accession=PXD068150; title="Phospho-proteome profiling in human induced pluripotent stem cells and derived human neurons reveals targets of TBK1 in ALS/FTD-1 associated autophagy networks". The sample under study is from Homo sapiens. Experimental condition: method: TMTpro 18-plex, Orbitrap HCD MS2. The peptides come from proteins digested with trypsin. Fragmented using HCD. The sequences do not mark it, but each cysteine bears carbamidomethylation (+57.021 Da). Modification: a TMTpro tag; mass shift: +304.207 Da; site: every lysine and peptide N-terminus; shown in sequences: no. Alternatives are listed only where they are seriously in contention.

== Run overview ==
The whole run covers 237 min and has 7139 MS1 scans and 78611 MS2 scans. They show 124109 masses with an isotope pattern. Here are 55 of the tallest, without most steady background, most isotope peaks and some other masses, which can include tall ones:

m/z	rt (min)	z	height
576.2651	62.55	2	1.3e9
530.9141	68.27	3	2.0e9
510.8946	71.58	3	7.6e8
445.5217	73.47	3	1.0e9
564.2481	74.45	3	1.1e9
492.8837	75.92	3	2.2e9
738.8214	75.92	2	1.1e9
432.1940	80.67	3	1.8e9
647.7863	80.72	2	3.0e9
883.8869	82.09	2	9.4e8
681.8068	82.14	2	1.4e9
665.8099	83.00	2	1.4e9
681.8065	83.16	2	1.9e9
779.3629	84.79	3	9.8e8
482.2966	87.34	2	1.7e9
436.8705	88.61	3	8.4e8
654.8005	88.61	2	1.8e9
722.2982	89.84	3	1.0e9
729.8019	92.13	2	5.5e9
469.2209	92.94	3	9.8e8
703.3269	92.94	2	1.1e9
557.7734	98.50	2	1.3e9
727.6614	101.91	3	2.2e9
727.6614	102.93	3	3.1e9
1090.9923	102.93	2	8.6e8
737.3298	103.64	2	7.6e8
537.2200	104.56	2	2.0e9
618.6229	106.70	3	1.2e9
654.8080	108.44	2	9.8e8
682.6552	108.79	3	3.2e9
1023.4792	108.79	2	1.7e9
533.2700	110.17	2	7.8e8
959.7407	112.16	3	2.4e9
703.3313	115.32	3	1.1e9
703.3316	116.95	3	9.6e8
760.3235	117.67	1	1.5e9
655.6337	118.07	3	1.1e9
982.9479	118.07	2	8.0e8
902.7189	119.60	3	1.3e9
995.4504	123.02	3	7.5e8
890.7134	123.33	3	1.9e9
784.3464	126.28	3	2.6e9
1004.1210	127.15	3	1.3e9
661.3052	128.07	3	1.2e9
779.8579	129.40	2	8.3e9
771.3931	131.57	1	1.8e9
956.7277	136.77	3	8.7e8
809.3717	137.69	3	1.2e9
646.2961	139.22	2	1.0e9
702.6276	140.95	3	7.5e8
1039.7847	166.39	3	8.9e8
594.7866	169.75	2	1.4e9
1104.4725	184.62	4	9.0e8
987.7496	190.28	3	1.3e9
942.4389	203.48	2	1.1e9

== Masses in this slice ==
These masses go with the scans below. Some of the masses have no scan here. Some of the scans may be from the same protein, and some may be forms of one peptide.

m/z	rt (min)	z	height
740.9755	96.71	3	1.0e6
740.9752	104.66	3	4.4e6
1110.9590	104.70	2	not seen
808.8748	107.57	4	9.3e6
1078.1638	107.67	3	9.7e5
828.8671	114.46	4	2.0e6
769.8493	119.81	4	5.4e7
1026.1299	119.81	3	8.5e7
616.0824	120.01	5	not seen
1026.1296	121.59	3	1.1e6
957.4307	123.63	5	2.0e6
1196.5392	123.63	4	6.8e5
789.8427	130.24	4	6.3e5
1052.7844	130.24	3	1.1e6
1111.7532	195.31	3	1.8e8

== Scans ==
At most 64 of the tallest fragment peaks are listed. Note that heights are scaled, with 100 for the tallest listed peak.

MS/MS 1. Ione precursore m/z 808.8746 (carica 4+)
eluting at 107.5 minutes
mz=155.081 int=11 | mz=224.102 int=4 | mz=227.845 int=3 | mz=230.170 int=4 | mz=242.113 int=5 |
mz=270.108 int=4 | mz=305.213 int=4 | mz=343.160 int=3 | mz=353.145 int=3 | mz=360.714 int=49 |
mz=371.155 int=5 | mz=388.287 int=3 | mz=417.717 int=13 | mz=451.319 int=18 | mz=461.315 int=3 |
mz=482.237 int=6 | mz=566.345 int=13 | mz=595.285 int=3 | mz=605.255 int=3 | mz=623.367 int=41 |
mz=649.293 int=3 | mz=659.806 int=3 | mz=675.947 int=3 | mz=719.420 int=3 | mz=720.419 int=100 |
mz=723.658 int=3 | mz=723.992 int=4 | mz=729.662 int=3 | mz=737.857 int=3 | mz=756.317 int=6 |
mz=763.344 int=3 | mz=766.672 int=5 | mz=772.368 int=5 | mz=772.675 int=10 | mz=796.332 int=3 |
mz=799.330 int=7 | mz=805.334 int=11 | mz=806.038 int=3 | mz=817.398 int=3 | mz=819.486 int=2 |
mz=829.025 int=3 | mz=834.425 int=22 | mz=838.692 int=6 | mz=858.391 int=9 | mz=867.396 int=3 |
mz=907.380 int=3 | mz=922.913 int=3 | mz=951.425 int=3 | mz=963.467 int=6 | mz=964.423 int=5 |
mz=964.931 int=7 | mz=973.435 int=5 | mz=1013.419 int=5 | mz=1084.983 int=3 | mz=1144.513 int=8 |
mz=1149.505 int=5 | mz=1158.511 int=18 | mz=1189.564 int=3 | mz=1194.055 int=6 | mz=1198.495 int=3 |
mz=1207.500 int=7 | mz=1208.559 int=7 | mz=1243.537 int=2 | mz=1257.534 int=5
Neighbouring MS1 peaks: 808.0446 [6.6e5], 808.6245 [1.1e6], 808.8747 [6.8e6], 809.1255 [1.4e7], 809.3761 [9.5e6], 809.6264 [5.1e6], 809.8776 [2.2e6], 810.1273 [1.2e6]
Marked peaks: {"451.32": "y1 +K", "566.35": "y2 +D", "623.37": "y3 +G", "720.42": "y4 +P", "360.71": "y4^2", "819.49": "y5 +V", "1257.53": "y20^2", "838.69": "y20^3", "461.32": "b1 +R", "834.43": "b4 +EED", "417.72": "b4^2", "963.47": "b5 +E", "482.24": "b5^2", "1189.56": "b7 +PE", "595.29": "b7^2", "659.81": "b8^2 +E", "737.86": "b9^2 +R", "907.38": "b12^2 +S[+79.9663]GD", "605.26": "b12^3", "1207.50": "b18^2", "805.33": "b18^3", "1208.56": "y20-H3PO4^2", "817.40": "b4-NH3", "772.37": "b10-H3PO4^2", "858.39": "b12-H3PO4^2", "922.91": "b13-H3PO4^2", "973.44": "b14-H3PO4^2", "1013.42": "b14-H2O^2", "1158.51": "b18-H3PO4^2", "1198.50": "b18-H2O^2", "155.08": "int(PG)", "224.10": "int(PGS-H2O)", "242.11": "int(PGS)", "270.11": "int(PGD)", "343.16": "int(TPGS)", "371.16": "int(PGSE)", "305.21": "whole tag"}
Candidate sequences:
  REEDEPEERS[+79.9663]GDETPGSEVPGDK, confident
Protein: Heterogeneous nuclear ribonucleoprotein U-like protein 2 (HNRNPUL2, Q1KMD3)

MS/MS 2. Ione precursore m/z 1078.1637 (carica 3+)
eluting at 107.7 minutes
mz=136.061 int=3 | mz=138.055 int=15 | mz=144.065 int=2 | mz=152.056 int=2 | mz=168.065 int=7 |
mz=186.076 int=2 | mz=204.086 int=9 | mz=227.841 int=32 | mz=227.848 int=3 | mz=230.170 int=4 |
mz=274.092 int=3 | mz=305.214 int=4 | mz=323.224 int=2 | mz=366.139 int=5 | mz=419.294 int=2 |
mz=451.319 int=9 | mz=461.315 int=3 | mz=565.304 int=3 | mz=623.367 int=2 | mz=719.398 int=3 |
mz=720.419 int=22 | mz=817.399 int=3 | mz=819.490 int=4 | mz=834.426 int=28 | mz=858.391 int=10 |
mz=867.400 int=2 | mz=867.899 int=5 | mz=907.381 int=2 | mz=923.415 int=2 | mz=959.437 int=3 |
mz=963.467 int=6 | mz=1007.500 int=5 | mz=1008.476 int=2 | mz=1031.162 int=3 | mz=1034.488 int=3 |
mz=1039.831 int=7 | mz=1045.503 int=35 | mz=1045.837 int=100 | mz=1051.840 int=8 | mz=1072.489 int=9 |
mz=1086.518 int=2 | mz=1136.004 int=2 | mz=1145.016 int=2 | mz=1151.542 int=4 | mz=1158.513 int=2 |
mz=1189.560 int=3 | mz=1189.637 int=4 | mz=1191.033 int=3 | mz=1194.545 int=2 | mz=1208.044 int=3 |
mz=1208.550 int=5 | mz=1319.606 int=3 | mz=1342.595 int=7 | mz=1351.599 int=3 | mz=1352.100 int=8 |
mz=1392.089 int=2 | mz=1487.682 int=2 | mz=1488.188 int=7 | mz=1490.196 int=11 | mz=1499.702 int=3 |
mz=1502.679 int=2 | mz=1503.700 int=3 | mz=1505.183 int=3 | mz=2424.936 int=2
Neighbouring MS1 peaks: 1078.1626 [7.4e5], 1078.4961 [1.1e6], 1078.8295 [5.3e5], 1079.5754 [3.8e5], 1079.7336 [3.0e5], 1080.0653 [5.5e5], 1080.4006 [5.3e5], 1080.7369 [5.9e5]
The same neutral mass as scan 1, in a different charge state and at about the same time. Shared peaks include that scan's b4, b5, b7, b12^2, y1, y3, y4 and y5.
Marked peaks: {"451.32": "y1 +K", "623.37": "y3 +GD", "720.42": "y4 +P", "819.49": "y5 +V", "1189.64": "y9", "461.32": "b1 +R", "719.40": "b3 +EE", "834.43": "b4 +D", "963.47": "b5 +E", "1189.56": "b7 +PE", "907.38": "b12^2", "1086.52": "y18-H3PO4^2", "1191.03": "y19-H2O^2", "1208.55": "y20-H3PO4^2", "817.40": "b4-NH3", "858.39": "b12-H3PO4^2", "1158.51": "b18-H3PO4^2", "1208.04": "b19-H3PO4^2", "1342.60": "b22-H3PO4^2", "1045.50": "parent-H3PO4^3", "1072.49": "parent-NH3^3", "305.21": "whole tag", "1045.84": "parent-H3PO4^3 M+1"}
Candidate sequences:
  REEDEPEERS[+79.9663]GDETPGSEVPGDK, leaning
  REEDEPEERSGDET[+79.9663]PGSEVPGDK, doubtful
The doubt is over which residue is modified.
Protein: Heterogeneous nuclear ribonucleoprotein U-like protein 2 (HNRNPUL2, Q1KMD3)

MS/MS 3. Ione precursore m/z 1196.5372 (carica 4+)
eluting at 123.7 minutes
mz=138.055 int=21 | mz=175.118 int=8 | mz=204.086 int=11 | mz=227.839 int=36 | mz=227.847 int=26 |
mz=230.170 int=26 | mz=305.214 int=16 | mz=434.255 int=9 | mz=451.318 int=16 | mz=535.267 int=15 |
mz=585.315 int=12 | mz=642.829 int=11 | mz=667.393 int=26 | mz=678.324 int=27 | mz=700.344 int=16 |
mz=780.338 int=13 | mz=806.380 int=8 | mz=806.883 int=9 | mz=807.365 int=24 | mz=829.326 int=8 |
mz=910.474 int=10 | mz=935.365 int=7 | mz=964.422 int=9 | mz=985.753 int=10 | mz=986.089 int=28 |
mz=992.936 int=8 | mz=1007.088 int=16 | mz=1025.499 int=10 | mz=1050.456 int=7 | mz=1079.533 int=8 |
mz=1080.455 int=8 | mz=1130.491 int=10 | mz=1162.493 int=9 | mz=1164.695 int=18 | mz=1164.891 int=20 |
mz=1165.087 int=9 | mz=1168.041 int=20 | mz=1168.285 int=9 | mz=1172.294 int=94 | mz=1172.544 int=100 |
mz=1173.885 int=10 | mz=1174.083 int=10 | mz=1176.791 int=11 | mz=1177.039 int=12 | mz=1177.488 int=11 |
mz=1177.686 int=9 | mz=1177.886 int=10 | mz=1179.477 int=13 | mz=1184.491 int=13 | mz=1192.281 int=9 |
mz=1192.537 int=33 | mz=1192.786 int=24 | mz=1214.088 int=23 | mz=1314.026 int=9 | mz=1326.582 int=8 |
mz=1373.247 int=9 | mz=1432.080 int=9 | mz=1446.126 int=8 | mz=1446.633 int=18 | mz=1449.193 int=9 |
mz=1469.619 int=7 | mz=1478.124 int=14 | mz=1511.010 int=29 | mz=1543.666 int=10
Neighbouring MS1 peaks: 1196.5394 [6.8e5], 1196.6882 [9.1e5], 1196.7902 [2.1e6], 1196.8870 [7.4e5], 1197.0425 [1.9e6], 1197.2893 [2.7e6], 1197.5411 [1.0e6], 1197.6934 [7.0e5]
Marked peaks: {"451.32": "y1 +K", "667.39": "y3 +SE", "910.47": "y5 +QD", "1025.50": "y6 +D", "1079.53": "y14^2", "1214.09": "y17^2 +PGD", "434.26": "b1 +E", "678.32": "b3 +ED", "807.37": "b4 +E", "1162.49": "b7 +PEE", "829.33": "b11^2", "780.34": "b11-H3PO4^2", "935.37": "b13-H2O^2", "1080.46": "b17-H3PO4^2", "1192.28": "parent-NH3^4", "305.21": "whole tag", "1192.54": "parent-NH3^4 M+1", "1192.79": "parent-NH3^4 M+2"}
Candidate sequences:
  EEDEPEERS[+79.9663]GDETPGSEVPGDKAAEEQGDDQDSEK, fairly confident
Protein: Heterogeneous nuclear ribonucleoprotein U-like protein 2 (HNRNPUL2, Q1KMD3)

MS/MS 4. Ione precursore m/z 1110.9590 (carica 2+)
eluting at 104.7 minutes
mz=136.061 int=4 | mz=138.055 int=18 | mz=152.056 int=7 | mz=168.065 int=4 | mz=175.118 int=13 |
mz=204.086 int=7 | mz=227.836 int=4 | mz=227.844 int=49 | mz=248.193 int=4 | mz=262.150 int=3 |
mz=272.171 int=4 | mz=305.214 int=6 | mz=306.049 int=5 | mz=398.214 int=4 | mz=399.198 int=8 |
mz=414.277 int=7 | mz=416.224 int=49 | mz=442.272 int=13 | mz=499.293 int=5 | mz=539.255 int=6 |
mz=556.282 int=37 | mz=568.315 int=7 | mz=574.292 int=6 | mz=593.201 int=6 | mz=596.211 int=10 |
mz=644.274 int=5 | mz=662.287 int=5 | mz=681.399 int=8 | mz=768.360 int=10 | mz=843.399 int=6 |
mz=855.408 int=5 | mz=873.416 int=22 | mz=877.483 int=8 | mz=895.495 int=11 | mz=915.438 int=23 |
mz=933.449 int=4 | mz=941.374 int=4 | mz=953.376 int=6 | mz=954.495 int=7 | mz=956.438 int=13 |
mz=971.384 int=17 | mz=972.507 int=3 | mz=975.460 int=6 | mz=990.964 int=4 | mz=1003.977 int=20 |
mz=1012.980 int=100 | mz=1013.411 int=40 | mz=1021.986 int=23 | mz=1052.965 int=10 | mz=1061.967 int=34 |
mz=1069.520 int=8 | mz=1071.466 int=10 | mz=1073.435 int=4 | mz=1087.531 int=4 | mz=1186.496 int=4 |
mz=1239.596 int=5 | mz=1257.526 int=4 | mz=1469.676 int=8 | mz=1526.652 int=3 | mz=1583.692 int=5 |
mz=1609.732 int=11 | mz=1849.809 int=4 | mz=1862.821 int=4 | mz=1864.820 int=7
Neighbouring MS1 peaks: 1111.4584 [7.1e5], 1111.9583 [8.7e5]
Marked peaks: {"175.12": "y1 +R", "262.15": "y2 +S", "416.22": "y4 +PG", "442.27": "b1 +H", "499.29": "b2 +G", "398.21": "y4-H2O", "399.20": "y4-NH3", "556.28": "y6-H3PO4", "768.36": "y8-H3PO4", "956.44": "y10-H3PO4", "1071.47": "y11-H3PO4", "1186.50": "y12-H3PO4", "1257.53": "y13-H3PO4", "568.32": "b3-H3PO4", "681.40": "b4-H3PO4", "954.50": "b7-H3PO4", "1069.52": "b8-H3PO4", "1469.68": "b12-H3PO4", "971.38": "b16-H2O^2", "414.28": "a1", "1061.97": "parent-H3PO4^2", "305.21": "whole tag"}
Candidate sequences:
  HGS[+79.9663]LSADDSTPDAS[+79.9663]PGSR, leaning
  HGSLS[+79.9663]ADDSTPDAS[+79.9663]PGSR, doubtful
The doubt is over which residue is modified.
Protein: C2 calcium-dependent domain-containing protein 4C (C2CD4C, Q8TF44)

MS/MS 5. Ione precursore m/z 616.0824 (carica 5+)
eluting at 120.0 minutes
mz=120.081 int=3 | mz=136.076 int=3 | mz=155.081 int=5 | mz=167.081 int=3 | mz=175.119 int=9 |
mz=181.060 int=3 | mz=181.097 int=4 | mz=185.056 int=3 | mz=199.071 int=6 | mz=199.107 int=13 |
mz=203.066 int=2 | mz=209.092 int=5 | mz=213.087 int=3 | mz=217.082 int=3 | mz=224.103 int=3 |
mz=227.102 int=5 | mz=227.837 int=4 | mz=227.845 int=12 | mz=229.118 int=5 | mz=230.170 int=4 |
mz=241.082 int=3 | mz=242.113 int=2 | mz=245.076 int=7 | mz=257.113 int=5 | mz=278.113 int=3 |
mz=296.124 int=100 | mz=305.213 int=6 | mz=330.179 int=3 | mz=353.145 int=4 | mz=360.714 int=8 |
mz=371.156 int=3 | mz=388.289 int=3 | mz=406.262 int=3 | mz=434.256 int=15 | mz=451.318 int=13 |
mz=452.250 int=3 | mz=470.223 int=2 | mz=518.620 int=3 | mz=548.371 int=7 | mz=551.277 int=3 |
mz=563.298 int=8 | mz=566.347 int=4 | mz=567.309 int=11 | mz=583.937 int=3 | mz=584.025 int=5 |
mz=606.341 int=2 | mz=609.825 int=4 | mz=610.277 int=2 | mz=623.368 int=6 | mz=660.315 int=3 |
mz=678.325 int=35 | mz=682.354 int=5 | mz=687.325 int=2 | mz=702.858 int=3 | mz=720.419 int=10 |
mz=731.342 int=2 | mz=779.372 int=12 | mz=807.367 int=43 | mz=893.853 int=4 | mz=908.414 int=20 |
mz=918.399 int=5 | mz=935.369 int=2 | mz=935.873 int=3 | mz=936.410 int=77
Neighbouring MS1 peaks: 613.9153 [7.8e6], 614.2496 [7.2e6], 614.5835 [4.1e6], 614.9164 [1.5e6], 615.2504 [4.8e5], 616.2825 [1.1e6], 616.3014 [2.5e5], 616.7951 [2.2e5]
Marked peaks: {"451.32": "y1 +K", "566.35": "y2 +D", "623.37": "y3 +G", "720.42": "y4 +P", "360.71": "y4^2", "434.26": "b1 +E", "563.30": "b2 +E", "678.33": "b3 +D", "807.37": "b4 +E", "606.34": "y3-NH3", "660.32": "b3-H2O", "935.37": "b13-H2O^2", "406.26": "a1", "779.37": "a4", "224.10": "int(PGS-H2O)", "242.11": "int(PGS)", "371.16": "int(PGSE)", "470.22": "int(PGSEV)", "305.21": "whole tag", "935.87": "b13-H2O^2 M+1"}
Candidate sequences:
  EEDEPEERSGDET[+79.9663]PGSEVPGDK, tentative
  EEDEPEERS[+79.9663]GDETPGSEVPGDK, doubtful
  EEDEPEERSGDETPGS[+79.9663]EVPGDK, doubtful
The doubt is over which residue is modified.
Protein: Heterogeneous nuclear ribonucleoprotein U-like protein 2 (HNRNPUL2, Q1KMD3)

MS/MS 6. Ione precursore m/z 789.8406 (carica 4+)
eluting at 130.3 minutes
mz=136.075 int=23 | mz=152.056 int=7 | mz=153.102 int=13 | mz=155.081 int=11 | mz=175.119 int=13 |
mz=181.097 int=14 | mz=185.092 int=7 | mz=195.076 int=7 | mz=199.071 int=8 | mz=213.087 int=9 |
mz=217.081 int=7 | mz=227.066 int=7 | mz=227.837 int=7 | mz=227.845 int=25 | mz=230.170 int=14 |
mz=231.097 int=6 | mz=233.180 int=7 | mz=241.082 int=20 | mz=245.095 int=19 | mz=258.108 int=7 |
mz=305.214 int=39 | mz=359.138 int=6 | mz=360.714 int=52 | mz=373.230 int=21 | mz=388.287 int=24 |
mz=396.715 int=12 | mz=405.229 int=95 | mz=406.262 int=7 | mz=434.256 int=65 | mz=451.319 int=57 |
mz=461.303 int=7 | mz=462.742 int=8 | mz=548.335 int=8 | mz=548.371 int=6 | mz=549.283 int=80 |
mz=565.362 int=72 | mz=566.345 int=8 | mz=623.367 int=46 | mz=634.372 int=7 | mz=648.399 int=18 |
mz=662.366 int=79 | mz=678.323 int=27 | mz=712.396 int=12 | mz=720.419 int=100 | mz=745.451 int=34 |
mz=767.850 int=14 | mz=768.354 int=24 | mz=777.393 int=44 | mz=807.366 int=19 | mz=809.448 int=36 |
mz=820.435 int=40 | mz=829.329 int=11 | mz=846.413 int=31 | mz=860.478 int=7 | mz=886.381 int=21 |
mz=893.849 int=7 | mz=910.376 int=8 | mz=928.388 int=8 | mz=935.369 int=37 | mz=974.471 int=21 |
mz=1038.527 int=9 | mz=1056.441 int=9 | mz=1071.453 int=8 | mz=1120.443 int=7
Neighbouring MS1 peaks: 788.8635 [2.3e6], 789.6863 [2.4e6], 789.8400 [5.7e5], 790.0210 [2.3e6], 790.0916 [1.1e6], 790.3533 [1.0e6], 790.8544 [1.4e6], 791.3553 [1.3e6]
Relative to scan 1, this peptide measures about 76.14 Da lighter. Shared peaks include scan 1's y1, y2, y3, y4 and y4^2.
Marked peaks: {"451.32": "y1 +K", "566.35": "y2 +D", "623.37": "y3 +G", "720.42": "y4 +P", "360.71": "y4^2", "434.26": "b1 +E", "678.32": "b3 +ED", "807.37": "b4 +E", "829.33": "b11^2", "893.85": "b12^2 +E", "548.34": "y2-H2O", "935.37": "b13-H3PO4^2", "1120.44": "b17-H3PO4^2", "406.26": "a1", "305.21": "whole tag"}
Candidate sequences:
  EEDEPEERS[+79.9663]GDET[+79.9663]PGSEVPGDK, fairly confident
Protein: Heterogeneous nuclear ribonucleoprotein U-like protein 2 (HNRNPUL2, Q1KMD3)

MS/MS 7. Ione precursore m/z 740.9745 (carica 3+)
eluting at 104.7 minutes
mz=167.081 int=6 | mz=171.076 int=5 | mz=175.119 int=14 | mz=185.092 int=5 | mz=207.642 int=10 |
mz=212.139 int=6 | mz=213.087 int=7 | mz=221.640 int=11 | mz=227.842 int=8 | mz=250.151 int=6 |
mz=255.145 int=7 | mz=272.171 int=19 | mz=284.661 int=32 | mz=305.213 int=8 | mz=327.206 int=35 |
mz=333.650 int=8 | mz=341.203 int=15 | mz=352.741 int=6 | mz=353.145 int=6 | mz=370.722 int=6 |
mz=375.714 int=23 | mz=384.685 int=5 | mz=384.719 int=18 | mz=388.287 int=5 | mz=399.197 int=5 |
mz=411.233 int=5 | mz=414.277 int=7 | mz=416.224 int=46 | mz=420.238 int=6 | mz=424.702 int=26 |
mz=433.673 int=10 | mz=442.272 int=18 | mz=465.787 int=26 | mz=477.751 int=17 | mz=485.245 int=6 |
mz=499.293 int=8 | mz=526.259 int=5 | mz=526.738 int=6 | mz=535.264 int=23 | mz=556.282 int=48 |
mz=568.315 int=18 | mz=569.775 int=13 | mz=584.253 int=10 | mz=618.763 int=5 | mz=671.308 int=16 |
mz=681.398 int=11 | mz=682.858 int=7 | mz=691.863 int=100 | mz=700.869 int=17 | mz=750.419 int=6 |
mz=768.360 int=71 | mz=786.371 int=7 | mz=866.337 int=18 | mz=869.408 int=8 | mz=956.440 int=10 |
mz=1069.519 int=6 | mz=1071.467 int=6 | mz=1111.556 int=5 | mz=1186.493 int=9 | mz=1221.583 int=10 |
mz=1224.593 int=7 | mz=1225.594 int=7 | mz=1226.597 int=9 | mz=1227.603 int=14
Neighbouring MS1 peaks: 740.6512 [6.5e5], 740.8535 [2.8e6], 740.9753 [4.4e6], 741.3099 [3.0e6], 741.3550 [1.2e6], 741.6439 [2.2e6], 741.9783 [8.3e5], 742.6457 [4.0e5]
Marked peaks: {"175.12": "y1 +R", "416.22": "y4 +PGS", "866.34": "y8", "433.67": "y8^2", "442.27": "b1 +H", "221.64": "b1^2", "499.29": "b2 +G", "250.15": "b2^2", "333.65": "b3^2 +S[+79.9663]", "526.74": "b7^2", "584.25": "b8^2 +D", "399.20": "y4-NH3", "485.25": "y5-H3PO4", "556.28": "y6-H3PO4", "671.31": "y7-H3PO4", "768.36": "y8-H3PO4", "384.69": "y8-H3PO4^2", "869.41": "y9-H3PO4", "956.44": "y10-H3PO4", "1071.47": "y11-H3PO4", "1186.49": "y12-H3PO4", "568.32": "b3-H3PO4", "284.66": "b3-H3PO4^2", "681.40": "b4-H3PO4", "341.20": "b4-H3PO4^2", "384.72": "b5-H3PO4^2", "424.70": "b5-H2O^2", "420.24": "b6-H3PO4^2", "477.75": "b7-H3PO4^2", "1069.52": "b8-H3PO4", "535.26": "b8-H3PO4^2", "618.76": "b9-H2O^2", "414.28": "a1", "185.09": "int(PD-CO)", "213.09": "int(PD)", "305.21": "whole tag"}
Candidate sequences:
  HGS[+79.9663]LSADDSTPDAS[+79.9663]PGSR, confident
Protein: C2 calcium-dependent domain-containing protein 4C (C2CD4C, Q8TF44)

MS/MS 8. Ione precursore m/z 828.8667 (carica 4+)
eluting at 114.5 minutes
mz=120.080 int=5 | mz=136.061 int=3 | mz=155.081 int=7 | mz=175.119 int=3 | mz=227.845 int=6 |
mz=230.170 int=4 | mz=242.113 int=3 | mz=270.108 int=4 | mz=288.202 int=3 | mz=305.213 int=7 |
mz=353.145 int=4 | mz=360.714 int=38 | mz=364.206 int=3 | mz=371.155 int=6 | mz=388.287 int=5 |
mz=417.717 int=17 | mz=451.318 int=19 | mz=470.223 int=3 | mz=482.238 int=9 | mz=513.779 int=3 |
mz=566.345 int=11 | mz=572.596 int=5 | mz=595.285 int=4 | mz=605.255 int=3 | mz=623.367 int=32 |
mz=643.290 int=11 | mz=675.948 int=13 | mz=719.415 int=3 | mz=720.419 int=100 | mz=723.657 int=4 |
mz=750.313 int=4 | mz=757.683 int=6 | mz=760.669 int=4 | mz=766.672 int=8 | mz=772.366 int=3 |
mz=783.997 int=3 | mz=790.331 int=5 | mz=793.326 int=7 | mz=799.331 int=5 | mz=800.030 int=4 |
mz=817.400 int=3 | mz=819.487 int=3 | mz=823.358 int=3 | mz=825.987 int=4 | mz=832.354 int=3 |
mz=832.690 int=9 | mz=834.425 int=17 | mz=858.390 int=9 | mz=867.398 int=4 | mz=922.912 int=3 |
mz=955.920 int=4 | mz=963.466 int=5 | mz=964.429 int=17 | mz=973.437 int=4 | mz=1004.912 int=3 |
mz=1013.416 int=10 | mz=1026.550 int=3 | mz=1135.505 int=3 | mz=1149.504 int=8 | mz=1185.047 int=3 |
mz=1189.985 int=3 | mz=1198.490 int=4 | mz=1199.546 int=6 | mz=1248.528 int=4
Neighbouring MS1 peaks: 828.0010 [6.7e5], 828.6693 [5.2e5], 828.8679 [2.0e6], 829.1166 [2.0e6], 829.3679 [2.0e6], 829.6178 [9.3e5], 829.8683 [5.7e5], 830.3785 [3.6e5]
Against scan 1, the neutral mass is about 79.97 Da heavier. Shared peaks include scan 1's b7^2, b12^3, y1, y2, y3, y4, y4^2 and y5.
Marked peaks: {"451.32": "y1 +K", "566.35": "y2 +D", "623.37": "y3 +G", "720.42": "y4 +P", "360.71": "y4^2", "819.49": "y5 +V", "784.00": "y18^3", "834.43": "b4", "417.72": "b4^2", "963.47": "b5 +E", "482.24": "b5^2", "595.29": "b7^2 +PE", "605.26": "b12^3", "1248.53": "y20-H3PO4^2", "817.40": "b4-NH3", "772.37": "b10-H3PO4^2", "858.39": "b12-H3PO4^2", "922.91": "b13-H3PO4^2", "1013.42": "b14-H3PO4^2", "1198.49": "b18-H3PO4^2", "155.08": "int(PG)", "242.11": "int(PGS)", "270.11": "int(PGD)", "371.16": "int(PGSE)", "470.22": "int(PGSEV)", "305.21": "whole tag"}
Candidate sequences:
  REEDEPEERS[+79.9663]GDET[+79.9663]PGSEVPGDK, leaning
  REEDEPEERS[+79.9663]GDETPGS[+79.9663]EVPGDK, doubtful
The doubt is over which residue is modified.
Protein: Heterogeneous nuclear ribonucleoprotein U-like protein 2 (HNRNPUL2, Q1KMD3)

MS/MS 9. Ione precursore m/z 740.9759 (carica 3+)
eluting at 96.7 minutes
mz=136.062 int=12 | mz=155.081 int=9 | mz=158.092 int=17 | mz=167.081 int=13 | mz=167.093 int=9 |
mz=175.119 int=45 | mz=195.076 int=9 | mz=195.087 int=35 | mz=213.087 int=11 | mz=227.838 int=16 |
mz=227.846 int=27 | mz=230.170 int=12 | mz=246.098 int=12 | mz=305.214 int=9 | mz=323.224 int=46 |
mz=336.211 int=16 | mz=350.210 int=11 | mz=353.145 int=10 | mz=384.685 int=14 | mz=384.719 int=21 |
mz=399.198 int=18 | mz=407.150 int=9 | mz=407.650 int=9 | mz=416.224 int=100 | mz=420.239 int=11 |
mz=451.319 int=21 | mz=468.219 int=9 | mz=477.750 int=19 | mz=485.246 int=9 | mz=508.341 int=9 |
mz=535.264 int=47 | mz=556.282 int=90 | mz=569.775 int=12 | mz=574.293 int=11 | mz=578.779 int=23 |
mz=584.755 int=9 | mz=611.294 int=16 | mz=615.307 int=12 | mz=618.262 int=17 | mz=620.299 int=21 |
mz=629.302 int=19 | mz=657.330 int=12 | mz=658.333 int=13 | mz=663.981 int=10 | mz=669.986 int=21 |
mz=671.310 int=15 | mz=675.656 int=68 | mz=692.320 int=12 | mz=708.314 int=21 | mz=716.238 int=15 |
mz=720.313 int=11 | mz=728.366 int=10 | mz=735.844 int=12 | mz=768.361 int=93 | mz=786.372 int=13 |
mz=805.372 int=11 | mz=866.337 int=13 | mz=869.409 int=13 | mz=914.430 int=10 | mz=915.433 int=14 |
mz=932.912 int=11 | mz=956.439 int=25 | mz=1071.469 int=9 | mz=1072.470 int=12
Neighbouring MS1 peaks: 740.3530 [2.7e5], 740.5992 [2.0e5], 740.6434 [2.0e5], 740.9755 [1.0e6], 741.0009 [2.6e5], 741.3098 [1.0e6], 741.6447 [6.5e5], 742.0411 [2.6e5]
Same precursor as scan 7, but 8 min earlier. A modification may sit on another residue here, which would move the fragments between the two sites. Recurring here: scan 7's y1, y4 and y8.
Marked peaks: {"175.12": "y1 +R", "416.22": "y4 +PGS", "866.34": "y8", "350.21": "b4^2", "158.09": "y1-NH3", "399.20": "y4-NH3", "485.25": "y5-H3PO4", "556.28": "y6-H3PO4", "671.31": "y7-H3PO4", "768.36": "y8-H3PO4", "384.69": "y8-H3PO4^2", "869.41": "y9-H3PO4", "956.44": "y10-H3PO4", "1071.47": "y11-H3PO4", "384.72": "b5-H3PO4^2", "420.24": "b6-H3PO4^2", "477.75": "b7-H3PO4^2", "535.26": "b8-H3PO4^2", "578.78": "b9-H3PO4^2", "629.30": "b10-H3PO4^2", "708.31": "parent-H3PO4^3", "155.08": "int(PG)", "213.09": "int(PD)", "305.21": "whole tag"}
Candidate sequences:
  HGSLS[+79.9663]ADDSTPDAS[+79.9663]PGSR, fairly confident
  HGS[+79.9663]LSADDSTPDAS[+79.9663]PGSR, doubtful
The doubt is over which residue is modified.
Protein: C2 calcium-dependent domain-containing protein 4C (C2CD4C, Q8TF44)

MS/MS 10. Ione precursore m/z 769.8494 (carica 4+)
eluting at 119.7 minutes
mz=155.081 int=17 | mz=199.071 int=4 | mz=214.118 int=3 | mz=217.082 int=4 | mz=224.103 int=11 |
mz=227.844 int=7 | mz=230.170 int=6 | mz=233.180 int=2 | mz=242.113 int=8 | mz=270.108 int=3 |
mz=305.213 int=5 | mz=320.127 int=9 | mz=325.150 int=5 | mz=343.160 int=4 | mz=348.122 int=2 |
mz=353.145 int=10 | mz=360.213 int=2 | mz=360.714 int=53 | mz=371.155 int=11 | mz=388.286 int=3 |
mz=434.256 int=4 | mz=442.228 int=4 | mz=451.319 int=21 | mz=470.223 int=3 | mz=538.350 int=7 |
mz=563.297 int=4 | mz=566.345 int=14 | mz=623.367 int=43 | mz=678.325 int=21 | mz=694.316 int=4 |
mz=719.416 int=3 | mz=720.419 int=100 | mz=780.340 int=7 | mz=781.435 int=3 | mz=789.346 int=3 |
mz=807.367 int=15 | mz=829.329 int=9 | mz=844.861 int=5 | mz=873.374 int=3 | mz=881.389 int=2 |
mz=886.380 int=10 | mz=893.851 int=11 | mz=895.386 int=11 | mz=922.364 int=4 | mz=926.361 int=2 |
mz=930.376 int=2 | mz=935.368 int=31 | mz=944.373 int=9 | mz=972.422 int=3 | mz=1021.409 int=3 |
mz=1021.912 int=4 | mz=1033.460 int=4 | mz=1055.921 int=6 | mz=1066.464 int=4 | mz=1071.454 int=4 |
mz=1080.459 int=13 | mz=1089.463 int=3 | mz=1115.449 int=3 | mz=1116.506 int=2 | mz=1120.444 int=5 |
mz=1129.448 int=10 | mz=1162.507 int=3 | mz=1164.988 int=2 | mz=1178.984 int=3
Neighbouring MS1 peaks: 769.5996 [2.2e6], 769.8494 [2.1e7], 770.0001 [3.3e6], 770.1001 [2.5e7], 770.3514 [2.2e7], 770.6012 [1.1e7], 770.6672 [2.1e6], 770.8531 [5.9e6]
Compared with scan 6, the neutral mass is about 79.96 Da lighter. Shared peaks include scan 6's b4, b11^2, b12^2, y1, y2, y3, y4 and y4^2.
Marked peaks: {"451.32": "y1 +K", "566.35": "y2 +D", "623.37": "y3 +G", "720.42": "y4 +P", "360.71": "y4^2", "434.26": "b1 +E", "563.30": "b2 +E", "678.33": "b3 +D", "807.37": "b4 +E", "1033.46": "b6 +PE", "1162.51": "b7 +E", "829.33": "b11^2", "893.85": "b12^2 +E", "944.37": "b13^2 +T", "1021.41": "b15^2 +PG", "1129.45": "b17^2 +SE", "1178.98": "b18^2 +V", "694.32": "b9-H3PO4^2", "780.34": "b11-H3PO4^2", "844.86": "b12-H3PO4^2", "895.39": "b13-H3PO4^2", "935.37": "b13-H2O^2", "972.42": "b15-H3PO4^2", "1055.92": "b16-H2O^2", "1080.46": "b17-H3PO4^2", "1120.44": "b17-H2O^2", "155.08": "int(PG)", "199.07": "int(SE-H2O)", "217.08": "int(SE)", "224.10": "int(PGS-H2O)", "242.11": "int(PGS)", "270.11": "int(PGD)", "343.16": "int(TPGS)", "371.16": "int(PGSE)", "470.22": "int(PGSEV)", "305.21": "whole tag", "1021.91": "b15^2 M+1"}
Candidate sequences:
  EEDEPEERS[+79.9663]GDETPGSEVPGDK, confident
Protein: Heterogeneous nuclear ribonucleoprotein U-like protein 2 (HNRNPUL2, Q1KMD3)

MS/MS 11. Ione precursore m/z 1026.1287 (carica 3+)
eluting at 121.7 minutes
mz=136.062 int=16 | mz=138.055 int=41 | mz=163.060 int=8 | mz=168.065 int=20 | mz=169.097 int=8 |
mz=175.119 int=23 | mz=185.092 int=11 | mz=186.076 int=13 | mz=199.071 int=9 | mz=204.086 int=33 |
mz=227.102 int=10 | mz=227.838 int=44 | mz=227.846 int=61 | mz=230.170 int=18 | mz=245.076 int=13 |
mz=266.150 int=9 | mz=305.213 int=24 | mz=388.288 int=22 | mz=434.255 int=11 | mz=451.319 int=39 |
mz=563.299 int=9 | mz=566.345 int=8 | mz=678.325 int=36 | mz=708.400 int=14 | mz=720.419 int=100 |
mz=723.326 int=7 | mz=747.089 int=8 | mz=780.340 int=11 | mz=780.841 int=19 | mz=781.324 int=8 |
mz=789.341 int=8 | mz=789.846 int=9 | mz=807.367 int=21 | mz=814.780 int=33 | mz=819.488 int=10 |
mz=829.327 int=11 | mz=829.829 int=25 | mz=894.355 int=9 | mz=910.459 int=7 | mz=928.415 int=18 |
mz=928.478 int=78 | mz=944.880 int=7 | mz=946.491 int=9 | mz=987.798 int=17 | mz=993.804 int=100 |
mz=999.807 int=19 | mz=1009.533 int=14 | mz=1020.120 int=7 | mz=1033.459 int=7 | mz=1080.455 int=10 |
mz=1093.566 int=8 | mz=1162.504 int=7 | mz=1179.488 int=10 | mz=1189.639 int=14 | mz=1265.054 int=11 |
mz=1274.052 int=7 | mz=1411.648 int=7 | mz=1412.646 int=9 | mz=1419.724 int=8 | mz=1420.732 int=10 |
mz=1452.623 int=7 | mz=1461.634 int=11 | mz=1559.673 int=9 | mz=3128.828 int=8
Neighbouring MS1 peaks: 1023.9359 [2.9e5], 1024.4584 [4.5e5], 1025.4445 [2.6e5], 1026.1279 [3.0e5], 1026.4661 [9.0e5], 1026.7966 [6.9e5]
Same neutral mass as scan 10, in a different charge state, but 2 min later. Recurring here: that scan's b3, b4, b6, b7, b11^2, y1, y2 and y4.
Marked peaks: {"451.32": "y1 +K", "566.35": "y2 +D", "720.42": "y4 +PG", "819.49": "y5 +V", "1189.64": "y9", "1419.72": "y11 +ET", "434.26": "b1 +E", "563.30": "b2 +E", "678.33": "b3 +D", "807.37": "b4 +E", "1033.46": "b6 +PE", "1162.50": "b7 +E", "829.33": "b11^2", "1559.67": "b11-H3PO4", "780.34": "b11-H3PO4^2", "1080.46": "b17-H3PO4^2", "1020.12": "parent-H2O^3", "305.21": "whole tag", "780.84": "b11-H3PO4^2 M+1", "1420.73": "y11 M+1"}
Candidate sequences:
  EEDEPEERS[+79.9663]GDETPGSEVPGDK, confident
Protein: Heterogeneous nuclear ribonucleoprotein U-like protein 2 (HNRNPUL2, Q1KMD3)

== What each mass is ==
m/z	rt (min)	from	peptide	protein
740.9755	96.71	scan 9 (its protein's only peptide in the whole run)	HGSLS[+79.9663]ADDSTPDAS[+79.9663]PGSR (site uncertain)	C2CD4C (rests on one peptide)
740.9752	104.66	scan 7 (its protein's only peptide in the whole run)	HGS[+79.9663]LSADDSTPDAS[+79.9663]PGSR	C2CD4C (rests on one peptide)
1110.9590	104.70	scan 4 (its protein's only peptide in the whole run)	HGS[+79.9663]LSADDSTPDAS[+79.9663]PGSR (site uncertain)	C2CD4C (rests on one peptide)
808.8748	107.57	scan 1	REEDEPEERS[+79.9663]GDETPGSEVPGDK	HNRNPUL2
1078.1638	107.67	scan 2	REEDEPEERS[+79.9663]GDETPGSEVPGDK (site uncertain)	HNRNPUL2
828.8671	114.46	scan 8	REEDEPEERS[+79.9663]GDET[+79.9663]PGSEVPGDK (site uncertain)	HNRNPUL2
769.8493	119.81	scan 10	EEDEPEERS[+79.9663]GDETPGSEVPGDK	HNRNPUL2
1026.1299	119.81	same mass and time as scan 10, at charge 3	EEDEPEERS[+79.9663]GDETPGSEVPGDK	HNRNPUL2
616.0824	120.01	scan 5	EEDEPEERSGDET[+79.9663]PGSEVPGDK (site uncertain)	HNRNPUL2
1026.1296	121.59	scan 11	EEDEPEERS[+79.9663]GDETPGSEVPGDK	HNRNPUL2
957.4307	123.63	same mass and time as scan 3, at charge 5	EEDEPEERS[+79.9663]GDETPGSEVPGDKAAEEQGDDQDSEK	HNRNPUL2
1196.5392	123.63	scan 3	EEDEPEERS[+79.9663]GDETPGSEVPGDKAAEEQGDDQDSEK	HNRNPUL2
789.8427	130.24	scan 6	EEDEPEERS[+79.9663]GDET[+79.9663]PGSEVPGDK	HNRNPUL2
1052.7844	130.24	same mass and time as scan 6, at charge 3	EEDEPEERS[+79.9663]GDET[+79.9663]PGSEVPGDK	HNRNPUL2
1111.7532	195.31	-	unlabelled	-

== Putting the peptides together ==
- Scans 1, 2, 3, 5, 6, 8, 10 and 11: 3 peptides of Heterogeneous nuclear ribonucleoprotein U-like protein 2 (HNRNPUL2, Q1KMD3). These scans cover residues 152-187 of its 747 residues.